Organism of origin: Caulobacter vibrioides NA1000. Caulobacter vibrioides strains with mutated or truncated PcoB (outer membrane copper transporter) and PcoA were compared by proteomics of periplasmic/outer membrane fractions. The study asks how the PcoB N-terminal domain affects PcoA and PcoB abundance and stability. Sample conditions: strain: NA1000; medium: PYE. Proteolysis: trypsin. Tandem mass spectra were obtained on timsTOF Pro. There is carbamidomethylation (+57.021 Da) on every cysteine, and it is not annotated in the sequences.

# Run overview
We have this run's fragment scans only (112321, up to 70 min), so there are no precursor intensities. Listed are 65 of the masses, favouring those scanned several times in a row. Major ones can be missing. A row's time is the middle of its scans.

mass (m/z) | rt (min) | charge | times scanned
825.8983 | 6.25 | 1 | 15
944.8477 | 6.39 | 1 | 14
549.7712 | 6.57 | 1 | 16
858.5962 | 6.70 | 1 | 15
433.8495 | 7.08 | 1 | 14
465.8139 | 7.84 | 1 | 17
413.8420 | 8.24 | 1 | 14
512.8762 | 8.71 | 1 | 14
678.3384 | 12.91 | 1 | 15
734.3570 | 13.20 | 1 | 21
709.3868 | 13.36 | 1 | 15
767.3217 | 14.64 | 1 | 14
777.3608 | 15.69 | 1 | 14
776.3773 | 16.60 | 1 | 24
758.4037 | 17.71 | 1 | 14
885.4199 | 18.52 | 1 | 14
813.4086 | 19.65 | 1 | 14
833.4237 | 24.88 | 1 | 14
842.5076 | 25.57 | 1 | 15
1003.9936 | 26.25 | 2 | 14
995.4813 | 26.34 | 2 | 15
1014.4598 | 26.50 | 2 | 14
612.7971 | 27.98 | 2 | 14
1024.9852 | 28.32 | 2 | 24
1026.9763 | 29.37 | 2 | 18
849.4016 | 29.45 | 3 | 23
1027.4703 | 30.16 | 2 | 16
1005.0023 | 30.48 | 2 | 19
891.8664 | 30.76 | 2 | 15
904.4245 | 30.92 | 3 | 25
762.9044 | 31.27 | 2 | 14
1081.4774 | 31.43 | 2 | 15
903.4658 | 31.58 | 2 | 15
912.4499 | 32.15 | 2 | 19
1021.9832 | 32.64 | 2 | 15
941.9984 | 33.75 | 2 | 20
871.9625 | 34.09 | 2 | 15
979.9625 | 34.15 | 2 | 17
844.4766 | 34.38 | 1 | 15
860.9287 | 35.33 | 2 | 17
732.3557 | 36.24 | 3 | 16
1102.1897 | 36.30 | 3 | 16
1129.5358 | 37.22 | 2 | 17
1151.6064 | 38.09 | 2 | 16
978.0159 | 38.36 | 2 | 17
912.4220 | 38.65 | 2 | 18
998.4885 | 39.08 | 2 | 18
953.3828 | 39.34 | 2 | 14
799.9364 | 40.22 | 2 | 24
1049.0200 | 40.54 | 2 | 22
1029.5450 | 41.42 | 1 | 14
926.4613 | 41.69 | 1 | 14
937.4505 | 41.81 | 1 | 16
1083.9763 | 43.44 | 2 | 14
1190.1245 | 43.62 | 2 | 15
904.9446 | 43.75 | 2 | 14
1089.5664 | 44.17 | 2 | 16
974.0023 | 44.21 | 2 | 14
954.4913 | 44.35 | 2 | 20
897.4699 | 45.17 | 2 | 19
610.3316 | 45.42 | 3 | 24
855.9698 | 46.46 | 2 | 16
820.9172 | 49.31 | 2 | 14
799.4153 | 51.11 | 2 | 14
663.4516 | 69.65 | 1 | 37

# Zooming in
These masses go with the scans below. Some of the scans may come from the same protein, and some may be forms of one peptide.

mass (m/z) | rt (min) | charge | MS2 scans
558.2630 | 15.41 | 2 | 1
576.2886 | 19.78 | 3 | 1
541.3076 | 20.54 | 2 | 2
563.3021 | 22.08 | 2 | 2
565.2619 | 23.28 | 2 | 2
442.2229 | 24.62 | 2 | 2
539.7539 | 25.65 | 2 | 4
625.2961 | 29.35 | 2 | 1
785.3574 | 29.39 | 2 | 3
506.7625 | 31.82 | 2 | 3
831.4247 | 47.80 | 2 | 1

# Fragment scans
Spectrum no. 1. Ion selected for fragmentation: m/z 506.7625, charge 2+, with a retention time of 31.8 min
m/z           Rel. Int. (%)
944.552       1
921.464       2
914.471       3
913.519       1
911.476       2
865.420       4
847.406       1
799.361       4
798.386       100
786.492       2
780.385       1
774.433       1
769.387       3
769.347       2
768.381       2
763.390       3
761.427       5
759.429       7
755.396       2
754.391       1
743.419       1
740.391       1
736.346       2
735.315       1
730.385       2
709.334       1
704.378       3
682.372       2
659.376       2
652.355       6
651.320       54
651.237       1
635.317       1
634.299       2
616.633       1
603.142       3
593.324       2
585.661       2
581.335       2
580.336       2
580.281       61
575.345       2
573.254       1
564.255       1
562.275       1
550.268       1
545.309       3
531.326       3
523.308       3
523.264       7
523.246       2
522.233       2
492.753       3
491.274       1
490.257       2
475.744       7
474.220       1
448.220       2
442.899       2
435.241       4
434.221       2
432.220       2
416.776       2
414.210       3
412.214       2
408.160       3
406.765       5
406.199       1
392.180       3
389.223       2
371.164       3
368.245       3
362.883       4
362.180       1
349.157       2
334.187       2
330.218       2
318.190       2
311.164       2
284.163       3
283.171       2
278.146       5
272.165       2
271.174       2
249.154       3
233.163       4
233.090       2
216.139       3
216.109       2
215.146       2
Peptide matches:
  TLFAGGSFGR | very strong
Protein: Aerobic-type carbon monoxide dehydrogenase, large subunit CoxL (CCNA_00021, A0A0H3C4A2)
Labelled peaks: 362.180 -> y3-NH3, 490.257 -> b5, 523.264 -> y5, 562.275 -> y6-H2O, 580.281 -> y6, 634.299 -> y7-NH3, 651.320 -> y7, 763.390 -> b8-H2O, 780.385 -> y8-H2O, 798.386 -> y8, 911.476 -> y9

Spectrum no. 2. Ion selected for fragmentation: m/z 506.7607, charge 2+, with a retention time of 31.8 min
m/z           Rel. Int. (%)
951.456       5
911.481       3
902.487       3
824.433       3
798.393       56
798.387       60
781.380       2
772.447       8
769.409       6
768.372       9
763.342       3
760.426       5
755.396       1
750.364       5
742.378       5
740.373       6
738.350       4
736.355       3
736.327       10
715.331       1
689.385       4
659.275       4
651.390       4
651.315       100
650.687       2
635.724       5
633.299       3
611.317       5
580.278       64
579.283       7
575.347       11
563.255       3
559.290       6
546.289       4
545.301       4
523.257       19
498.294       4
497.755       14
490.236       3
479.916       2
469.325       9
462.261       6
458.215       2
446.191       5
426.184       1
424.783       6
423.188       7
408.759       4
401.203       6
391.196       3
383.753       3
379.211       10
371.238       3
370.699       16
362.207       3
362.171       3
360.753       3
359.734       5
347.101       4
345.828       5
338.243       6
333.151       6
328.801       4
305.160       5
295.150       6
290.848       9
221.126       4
Same precursor as scan 1 and at about the same time. Recurring here: scan 1's y5, y6, y7, y8 and y9.
Peptide matches:
  TLFAGGSFGR | very strong
Protein: Aerobic-type carbon monoxide dehydrogenase, large subunit CoxL (CCNA_00021, A0A0H3C4A2)
Labelled peaks: 333.151 -> int(FAGG), 362.207 -> b3, 379.211 -> y3, 497.755 -> prec-H2O^2, 523.257 -> y5, 563.255 -> y6-NH3, 580.278 -> y6, 633.299 -> y7-H2O, 651.315 -> y7, 781.380 -> b8, 798.387 -> y8, 911.481 -> y9

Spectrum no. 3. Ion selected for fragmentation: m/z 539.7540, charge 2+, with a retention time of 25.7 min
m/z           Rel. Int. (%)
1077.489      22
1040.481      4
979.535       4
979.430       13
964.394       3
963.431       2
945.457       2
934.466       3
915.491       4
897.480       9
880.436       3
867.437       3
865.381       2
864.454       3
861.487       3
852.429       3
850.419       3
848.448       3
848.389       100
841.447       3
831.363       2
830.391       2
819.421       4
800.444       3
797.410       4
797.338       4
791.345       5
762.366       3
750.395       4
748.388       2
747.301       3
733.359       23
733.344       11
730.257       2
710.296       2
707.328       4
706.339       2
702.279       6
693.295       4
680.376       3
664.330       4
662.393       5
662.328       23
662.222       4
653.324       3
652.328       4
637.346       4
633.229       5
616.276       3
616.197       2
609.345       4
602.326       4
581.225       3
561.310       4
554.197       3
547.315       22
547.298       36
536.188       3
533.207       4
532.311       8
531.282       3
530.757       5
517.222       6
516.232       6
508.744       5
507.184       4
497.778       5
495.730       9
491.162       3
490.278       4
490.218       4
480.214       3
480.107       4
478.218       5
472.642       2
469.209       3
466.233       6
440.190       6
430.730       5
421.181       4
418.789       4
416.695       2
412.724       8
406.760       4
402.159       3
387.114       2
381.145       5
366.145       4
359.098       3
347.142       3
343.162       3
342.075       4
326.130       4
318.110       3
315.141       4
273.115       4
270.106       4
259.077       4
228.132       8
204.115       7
Peptide matches:
  VMDADGAMLR | very strong
Protein: Thiamine-monophosphate kinase (thiL, Q9A8J2)
Labelled peaks: 318.110 -> int(MDA), 490.218 -> y9^2, 490.278 -> y4, 547.298 -> y5, 662.328 -> y6, 733.359 -> y7, 831.363 -> y8-NH3, 848.389 -> y8, 979.430 -> y9

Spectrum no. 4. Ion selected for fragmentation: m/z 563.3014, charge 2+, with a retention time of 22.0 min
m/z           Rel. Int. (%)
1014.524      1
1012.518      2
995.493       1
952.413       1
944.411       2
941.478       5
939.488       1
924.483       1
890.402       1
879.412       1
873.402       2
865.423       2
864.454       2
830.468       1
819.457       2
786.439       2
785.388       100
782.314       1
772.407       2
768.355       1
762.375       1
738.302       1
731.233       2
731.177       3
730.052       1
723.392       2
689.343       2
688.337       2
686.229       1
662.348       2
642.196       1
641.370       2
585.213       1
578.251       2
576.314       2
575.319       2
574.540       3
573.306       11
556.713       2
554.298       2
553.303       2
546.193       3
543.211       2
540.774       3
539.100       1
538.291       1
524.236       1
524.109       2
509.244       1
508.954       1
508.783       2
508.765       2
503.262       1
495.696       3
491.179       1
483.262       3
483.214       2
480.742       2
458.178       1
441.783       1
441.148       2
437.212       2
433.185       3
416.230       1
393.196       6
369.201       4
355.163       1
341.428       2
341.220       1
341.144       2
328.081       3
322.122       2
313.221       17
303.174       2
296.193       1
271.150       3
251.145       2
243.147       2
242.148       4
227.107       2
Peptide matches:
  IAGVPDAAQAGR | very strong
Protein: TonB-dependent outer membrane receptor (CCNA_02106, A0A0H3C874)
Labelled peaks: 242.148 -> b3, 303.174 -> y3, 313.221 -> a4, 341.220 -> b4, 355.163 -> int(PDAA), 393.196 -> y8^2, 553.303 -> b6, 554.298 -> prec-H2O^2, 573.306 -> y6, 688.337 -> y7, 768.355 -> y8-NH3, 785.388 -> y8, 941.478 -> y10, 995.493 -> y11-NH3, 1012.518 -> y11

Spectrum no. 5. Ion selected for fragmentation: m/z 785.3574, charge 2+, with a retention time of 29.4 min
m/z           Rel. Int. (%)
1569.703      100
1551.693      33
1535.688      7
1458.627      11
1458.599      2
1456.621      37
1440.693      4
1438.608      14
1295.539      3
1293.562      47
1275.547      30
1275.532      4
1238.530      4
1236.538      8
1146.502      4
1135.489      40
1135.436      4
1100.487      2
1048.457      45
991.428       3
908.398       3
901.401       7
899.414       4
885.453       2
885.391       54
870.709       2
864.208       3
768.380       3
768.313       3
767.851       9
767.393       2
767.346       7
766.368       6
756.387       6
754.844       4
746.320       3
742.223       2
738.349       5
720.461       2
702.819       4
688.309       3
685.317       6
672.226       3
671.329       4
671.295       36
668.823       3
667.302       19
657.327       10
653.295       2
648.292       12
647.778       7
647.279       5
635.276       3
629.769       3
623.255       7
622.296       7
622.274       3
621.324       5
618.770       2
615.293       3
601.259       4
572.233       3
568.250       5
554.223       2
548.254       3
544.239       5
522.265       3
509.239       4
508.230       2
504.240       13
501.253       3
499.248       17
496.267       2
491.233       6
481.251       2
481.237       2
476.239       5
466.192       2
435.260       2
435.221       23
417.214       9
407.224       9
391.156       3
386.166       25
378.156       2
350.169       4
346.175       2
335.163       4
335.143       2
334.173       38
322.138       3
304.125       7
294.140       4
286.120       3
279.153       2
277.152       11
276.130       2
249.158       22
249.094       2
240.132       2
Peptide matches:
  LYGTSYVDGDITHE | very strong
Protein: Bactofilin A BacA (bacA, A0A0H3C8L7)
Labelled peaks: 249.158 -> a2, 277.152 -> b2, 322.138 -> int(YGT), 334.173 -> b3, 350.169 -> int(SYV), 386.166 -> y3, 407.224 -> a4, 417.214 -> b4-H2O, 435.221 -> b4, 481.237 -> y4-H2O, 499.248 -> y4, 504.240 -> b5-H2O, 568.250 -> y10^2, 618.770 -> y11^2, 647.279 -> y12^2, 647.778 -> y12^2+i, 653.295 -> y6-H2O, 657.327 -> a6, 667.302 -> b6-H2O, 671.295 -> y6, 685.317 -> b6, 702.819 -> b13-H2O^2, 766.368 -> b7-H2O, 768.313 -> y7-H2O, 885.391 -> y8, 899.414 -> b8, 1048.457 -> y9, 1135.489 -> y10, 1236.538 -> y11, 1275.547 -> y12-H2O, 1293.562 -> y12, 1438.608 -> y13-H2O, 1456.621 -> y13, 1569.703 -> prec

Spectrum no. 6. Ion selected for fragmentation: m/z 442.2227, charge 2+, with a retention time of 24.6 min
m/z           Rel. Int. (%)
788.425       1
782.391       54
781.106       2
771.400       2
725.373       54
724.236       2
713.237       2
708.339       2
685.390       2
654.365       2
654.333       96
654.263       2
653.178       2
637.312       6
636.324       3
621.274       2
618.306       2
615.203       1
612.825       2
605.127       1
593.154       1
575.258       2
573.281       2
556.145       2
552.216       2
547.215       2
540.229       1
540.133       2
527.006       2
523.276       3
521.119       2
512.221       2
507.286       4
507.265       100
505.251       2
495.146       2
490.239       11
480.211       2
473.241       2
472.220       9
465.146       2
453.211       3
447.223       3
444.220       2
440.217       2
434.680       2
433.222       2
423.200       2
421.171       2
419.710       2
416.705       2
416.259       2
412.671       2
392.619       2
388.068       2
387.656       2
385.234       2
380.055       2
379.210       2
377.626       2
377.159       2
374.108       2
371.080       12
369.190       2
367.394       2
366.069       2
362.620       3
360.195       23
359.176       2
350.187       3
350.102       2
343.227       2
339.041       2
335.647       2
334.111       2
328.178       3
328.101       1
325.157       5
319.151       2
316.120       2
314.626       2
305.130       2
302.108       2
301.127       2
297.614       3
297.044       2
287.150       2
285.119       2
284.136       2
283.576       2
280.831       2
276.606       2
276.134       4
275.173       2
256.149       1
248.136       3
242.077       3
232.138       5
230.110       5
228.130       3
Peptide matches:
  TGAFFQGR | very strong
Protein: Bactofilin A BacA (bacA, A0A0H3C8L7)
Labelled peaks: 230.110 -> b3, 232.138 -> y2, 276.134 -> int(FQ), 359.176 -> b4-H2O, 360.195 -> y3, 423.200 -> int(FFQ), 433.222 -> prec-H2O^2, 490.239 -> y4-NH3, 507.265 -> y4, 637.312 -> y5-NH3, 654.333 -> y5, 708.339 -> y6-NH3, 725.373 -> y6, 782.391 -> y7

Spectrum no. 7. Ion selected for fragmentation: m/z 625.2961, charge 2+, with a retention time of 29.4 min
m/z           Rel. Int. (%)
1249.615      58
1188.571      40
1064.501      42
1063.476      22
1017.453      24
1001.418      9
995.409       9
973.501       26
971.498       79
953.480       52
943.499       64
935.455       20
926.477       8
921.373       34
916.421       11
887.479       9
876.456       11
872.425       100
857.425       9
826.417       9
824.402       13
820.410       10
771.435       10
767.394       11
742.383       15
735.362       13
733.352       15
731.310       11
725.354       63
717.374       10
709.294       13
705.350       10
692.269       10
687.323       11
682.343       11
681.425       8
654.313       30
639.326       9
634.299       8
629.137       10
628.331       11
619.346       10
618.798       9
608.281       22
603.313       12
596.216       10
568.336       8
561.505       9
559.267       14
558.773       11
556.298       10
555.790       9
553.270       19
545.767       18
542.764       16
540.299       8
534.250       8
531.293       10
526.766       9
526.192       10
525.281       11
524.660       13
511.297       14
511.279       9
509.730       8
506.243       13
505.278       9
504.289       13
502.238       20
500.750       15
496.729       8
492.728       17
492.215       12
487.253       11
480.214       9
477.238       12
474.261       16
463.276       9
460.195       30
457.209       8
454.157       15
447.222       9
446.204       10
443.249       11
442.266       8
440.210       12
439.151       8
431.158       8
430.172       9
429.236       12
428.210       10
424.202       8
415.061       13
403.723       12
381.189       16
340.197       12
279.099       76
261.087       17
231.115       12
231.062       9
Peptide matches:
  SVGATHTAFVME | very strong
Protein: Aerobic-type carbon monoxide dehydrogenase, large subunit CoxL (CCNA_00021, A0A0H3C4A2)
Labelled peaks: 261.087 -> y2-H2O, 279.099 -> y2, 477.238 -> b10-H2O^2, 542.764 -> b11-H2O^2, 553.270 -> b6, 654.313 -> b7, 725.354 -> b8, 872.425 -> b9, 943.499 -> a10, 953.480 -> b10-H2O, 971.498 -> b10, 1063.476 -> y10

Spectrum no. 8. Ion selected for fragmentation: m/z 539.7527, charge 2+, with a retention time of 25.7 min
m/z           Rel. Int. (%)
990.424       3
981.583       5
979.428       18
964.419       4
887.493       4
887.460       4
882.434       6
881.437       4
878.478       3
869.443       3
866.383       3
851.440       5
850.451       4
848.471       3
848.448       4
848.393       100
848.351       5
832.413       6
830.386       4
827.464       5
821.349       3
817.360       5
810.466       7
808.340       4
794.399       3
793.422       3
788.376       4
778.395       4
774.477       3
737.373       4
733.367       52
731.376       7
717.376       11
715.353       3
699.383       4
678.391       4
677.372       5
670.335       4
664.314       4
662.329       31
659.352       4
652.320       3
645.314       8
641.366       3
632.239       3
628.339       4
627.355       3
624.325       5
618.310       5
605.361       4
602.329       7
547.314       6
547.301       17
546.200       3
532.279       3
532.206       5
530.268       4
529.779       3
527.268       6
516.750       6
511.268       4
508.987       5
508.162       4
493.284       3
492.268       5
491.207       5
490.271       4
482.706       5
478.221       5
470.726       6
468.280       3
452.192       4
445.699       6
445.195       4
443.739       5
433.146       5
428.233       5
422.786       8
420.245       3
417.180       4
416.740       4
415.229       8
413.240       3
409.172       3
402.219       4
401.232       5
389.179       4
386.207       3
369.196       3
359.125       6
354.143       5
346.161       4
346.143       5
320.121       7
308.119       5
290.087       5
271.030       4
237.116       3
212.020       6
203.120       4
The same precursor as scan 3 and at about the same time. The peaks in common include scan 3's y5, y6, y7, y8 and y9.
Peptide matches:
  VMDADGAMLR | very strong
Protein: Thiamine-monophosphate kinase (thiL, Q9A8J2)
Labelled peaks: 203.120 -> a2, 346.143 -> b3, 401.232 -> y3-H2O, 402.219 -> y3-NH3, 417.180 -> b4, 532.206 -> b5, 547.301 -> y5, 662.329 -> y6, 715.353 -> y7-H2O, 733.367 -> y7, 830.386 -> y8-H2O, 848.393 -> y8, 979.428 -> y9

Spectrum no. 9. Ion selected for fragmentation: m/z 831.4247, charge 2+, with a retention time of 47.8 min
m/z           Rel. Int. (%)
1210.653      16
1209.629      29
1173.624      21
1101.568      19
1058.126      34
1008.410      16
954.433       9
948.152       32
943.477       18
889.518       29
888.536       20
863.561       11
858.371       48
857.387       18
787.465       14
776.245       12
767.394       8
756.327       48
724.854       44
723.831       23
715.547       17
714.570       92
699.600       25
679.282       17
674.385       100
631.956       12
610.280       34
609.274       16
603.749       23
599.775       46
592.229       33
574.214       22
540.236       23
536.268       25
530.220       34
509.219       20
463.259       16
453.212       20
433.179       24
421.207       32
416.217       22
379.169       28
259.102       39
Peptide matches:
  [-17.0265]-QNVQSSFTLPLTSTR | strong
Protein: TonB-dependent outer membrane receptor (CCNA_02106, A0A0H3C874)
Labelled peaks: 453.212 -> b4, 540.236 -> b5, 609.274 -> b6-H2O, 674.385 -> y6, 756.327 -> b7-H2O, 767.394 -> y14-NH3^2, 787.465 -> y7, 857.387 -> b8-H2O, 858.371 -> b8-NH3, 1209.629 -> y11

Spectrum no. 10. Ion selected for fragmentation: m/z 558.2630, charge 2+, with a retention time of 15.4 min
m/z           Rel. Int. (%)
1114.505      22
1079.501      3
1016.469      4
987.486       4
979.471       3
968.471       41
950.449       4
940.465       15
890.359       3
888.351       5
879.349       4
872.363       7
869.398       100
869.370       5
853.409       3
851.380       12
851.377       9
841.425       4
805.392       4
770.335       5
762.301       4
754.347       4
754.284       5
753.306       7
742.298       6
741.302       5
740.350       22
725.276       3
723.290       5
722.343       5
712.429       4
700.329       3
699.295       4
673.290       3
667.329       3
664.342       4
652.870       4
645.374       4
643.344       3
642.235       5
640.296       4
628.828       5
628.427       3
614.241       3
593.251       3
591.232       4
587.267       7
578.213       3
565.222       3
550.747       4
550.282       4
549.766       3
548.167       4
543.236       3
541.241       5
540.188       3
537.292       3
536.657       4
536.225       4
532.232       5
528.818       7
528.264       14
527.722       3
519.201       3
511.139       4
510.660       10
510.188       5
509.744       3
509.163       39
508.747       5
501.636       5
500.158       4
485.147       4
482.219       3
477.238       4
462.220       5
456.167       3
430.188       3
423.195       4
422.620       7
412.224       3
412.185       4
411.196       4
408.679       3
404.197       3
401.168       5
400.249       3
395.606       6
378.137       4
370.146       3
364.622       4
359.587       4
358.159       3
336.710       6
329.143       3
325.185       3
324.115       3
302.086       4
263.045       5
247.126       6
Peptide matches:
  VKDEGPNEVE | very strong
Protein: TonB-dependent outer membrane receptor (CCNA_02106, A0A0H3C874)
Labelled peaks: 247.126 -> y2, 325.185 -> b3-H2O, 358.159 -> y3-H2O, 587.267 -> y5, 722.343 -> b7-H2O, 740.350 -> b7, 851.380 -> b8-H2O, 869.398 -> b8, 888.351 -> y8, 940.465 -> a9, 950.449 -> b9-H2O, 968.471 -> b9, 1016.469 -> y9

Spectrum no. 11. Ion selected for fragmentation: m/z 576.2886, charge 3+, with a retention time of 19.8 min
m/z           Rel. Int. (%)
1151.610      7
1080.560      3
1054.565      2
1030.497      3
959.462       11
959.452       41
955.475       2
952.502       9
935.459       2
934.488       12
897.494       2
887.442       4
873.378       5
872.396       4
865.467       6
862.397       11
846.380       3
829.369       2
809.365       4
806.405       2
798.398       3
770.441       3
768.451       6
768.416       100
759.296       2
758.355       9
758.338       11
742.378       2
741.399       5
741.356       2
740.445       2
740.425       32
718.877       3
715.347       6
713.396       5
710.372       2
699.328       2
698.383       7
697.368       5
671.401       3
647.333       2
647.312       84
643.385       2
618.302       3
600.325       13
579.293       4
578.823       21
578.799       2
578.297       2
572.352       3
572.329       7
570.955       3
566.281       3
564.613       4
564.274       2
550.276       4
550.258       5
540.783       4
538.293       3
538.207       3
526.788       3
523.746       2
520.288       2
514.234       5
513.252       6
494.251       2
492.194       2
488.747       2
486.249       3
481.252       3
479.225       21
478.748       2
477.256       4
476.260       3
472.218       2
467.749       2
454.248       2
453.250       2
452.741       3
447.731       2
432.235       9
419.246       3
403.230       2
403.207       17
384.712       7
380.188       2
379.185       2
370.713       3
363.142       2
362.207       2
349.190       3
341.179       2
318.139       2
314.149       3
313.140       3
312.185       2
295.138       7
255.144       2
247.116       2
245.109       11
Peptide matches:
  FQRPAPAPSQPAPHPE | very strong
Protein: Bactofilin A BacA (bacA, A0A0H3C8L7)
Labelled peaks: 245.109 -> y2, 349.190 -> b6^2, 379.185 -> y7-H2O^2, 384.712 -> b7^2, 403.207 -> int(PAPH), 432.235 -> b3, 467.749 -> b9-H2O^2, 479.225 -> y4, 540.783 -> b10^2, 550.258 -> y5, 564.274 -> y11^2, 572.329 -> a5, 578.297 -> int(PAPSQP), 600.325 -> b5, 647.312 -> y6, 697.368 -> b6, 740.425 -> a7, 758.355 -> y7-NH3, 768.416 -> b7, 862.397 -> y8, 865.467 -> b8, 934.488 -> b9-H2O, 935.459 -> b9-NH3, 952.502 -> b9, 959.462 -> y9, 1030.497 -> y10, 1080.560 -> b10

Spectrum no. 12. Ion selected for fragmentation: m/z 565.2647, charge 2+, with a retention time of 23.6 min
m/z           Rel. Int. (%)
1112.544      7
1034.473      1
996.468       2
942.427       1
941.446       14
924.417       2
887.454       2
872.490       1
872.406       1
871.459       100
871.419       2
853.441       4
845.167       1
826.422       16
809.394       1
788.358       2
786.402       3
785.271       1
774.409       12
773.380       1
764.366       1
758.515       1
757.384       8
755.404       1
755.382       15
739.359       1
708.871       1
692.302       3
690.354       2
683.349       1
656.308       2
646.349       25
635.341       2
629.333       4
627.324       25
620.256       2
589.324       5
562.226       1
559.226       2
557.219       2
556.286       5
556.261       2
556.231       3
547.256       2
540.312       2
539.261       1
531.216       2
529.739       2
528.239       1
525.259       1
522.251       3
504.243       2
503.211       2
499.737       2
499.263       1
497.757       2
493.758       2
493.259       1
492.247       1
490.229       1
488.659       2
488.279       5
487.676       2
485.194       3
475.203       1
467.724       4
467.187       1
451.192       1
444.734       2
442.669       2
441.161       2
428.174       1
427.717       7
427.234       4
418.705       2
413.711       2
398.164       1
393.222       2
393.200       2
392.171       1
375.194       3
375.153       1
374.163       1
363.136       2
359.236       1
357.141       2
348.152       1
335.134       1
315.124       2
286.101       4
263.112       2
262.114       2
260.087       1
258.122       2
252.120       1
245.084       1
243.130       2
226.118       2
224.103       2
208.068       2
Peptide matches:
  STDAQAYFAR | very strong
Protein: ArsR family/SAM-dependent transcriptional regulator (CCNA_02225, A0A0H3C9V6)
Labelled peaks: 286.101 -> b3-H2O, 357.141 -> b4-H2O, 375.153 -> b4, 393.222 -> y3, 413.711 -> y7^2, 485.194 -> b5-H2O, 503.211 -> b5, 539.261 -> y4-NH3, 556.231 -> b6-H2O, 556.261 -> prec-H2O^2, 556.286 -> y4, 557.219 -> b6-NH3, 627.324 -> y5, 755.382 -> y6, 809.394 -> y7-NH3, 826.422 -> y7, 924.417 -> y8-NH3, 941.446 -> y8

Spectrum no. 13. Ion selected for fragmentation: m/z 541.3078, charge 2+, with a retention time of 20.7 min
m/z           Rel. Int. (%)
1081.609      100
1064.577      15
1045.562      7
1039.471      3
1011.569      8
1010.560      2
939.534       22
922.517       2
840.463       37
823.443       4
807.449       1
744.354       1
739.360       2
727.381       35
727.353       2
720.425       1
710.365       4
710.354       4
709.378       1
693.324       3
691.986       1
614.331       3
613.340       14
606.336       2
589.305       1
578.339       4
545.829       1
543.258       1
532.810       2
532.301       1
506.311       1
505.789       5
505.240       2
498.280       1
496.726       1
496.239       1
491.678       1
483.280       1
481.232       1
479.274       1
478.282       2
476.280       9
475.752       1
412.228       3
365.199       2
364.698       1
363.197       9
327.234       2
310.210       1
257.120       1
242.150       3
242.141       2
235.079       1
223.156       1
Peptide matches:
  AAVLNHLSTR | very strong
Protein: HTH tetR-type domain-containing protein (CCNA_00529, A0A0H3C4W5)
Labelled peaks: 242.150 -> b3, 363.197 -> y3, 412.228 -> y7-NH3^2, 476.280 -> y4, 505.789 -> y9^2, 532.301 -> prec-H2O^2, 578.339 -> a6, 589.305 -> b6-NH3, 606.336 -> b6, 613.340 -> y5, 709.378 -> y6-H2O, 710.354 -> y6-NH3, 727.381 -> y6, 823.443 -> y7-NH3, 840.463 -> y7, 939.534 -> y8, 1081.609 -> prec

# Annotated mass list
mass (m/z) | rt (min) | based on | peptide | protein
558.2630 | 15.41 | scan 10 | VKDEGPNEVE | TonB-dependent outer membrane receptor (A0A0H3C874)
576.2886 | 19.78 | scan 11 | FQRPAPAPSQPAPHPE | bacA
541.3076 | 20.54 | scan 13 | AAVLNHLSTR | HTH tetR-type domain-containing protein (A0A0H3C4W5)
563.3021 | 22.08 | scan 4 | IAGVPDAAQAGR | TonB-dependent outer membrane receptor (A0A0H3C874)
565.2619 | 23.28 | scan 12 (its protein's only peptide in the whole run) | STDAQAYFAR | ArsR family/SAM-dependent transcriptional regulator (A0A0H3C9V6) (rests on one peptide)
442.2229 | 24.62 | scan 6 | TGAFFQGR | bacA
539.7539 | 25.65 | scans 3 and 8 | VMDADGAMLR | thiL
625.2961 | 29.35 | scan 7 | SVGATHTAFVME | Aerobic-type carbon monoxide dehydrogenase, large subunit CoxL (A0A0H3C4A2)
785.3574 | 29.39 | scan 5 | LYGTSYVDGDITHE | bacA
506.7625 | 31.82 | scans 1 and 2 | TLFAGGSFGR | Aerobic-type carbon monoxide dehydrogenase, large subunit CoxL (A0A0H3C4A2)
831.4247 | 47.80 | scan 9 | [-17.0265]-QNVQSSFTLPLTSTR | TonB-dependent outer membrane receptor (A0A0H3C874)

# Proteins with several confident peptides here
- Scans 1, 2 and 7: 2 peptides of Aerobic-type carbon monoxide dehydrogenase, large subunit CoxL (CCNA_00021, A0A0H3C4A2). These scans cover residues 400-409 and 529-540 of its 730 residues.
- Scans 4, 9 and 10: 3 peptides of TonB-dependent outer membrane receptor (CCNA_02106, A0A0H3C874). These scans cover residues 43-52, 256-267 and 499-513 of its 919 residues.
- Scans 5, 6 and 11: 3 peptides of Bactofilin A BacA (bacA, A0A0H3C8L7). These scans cover residues 107-120, 126-133 and 137-152 of its 161 residues.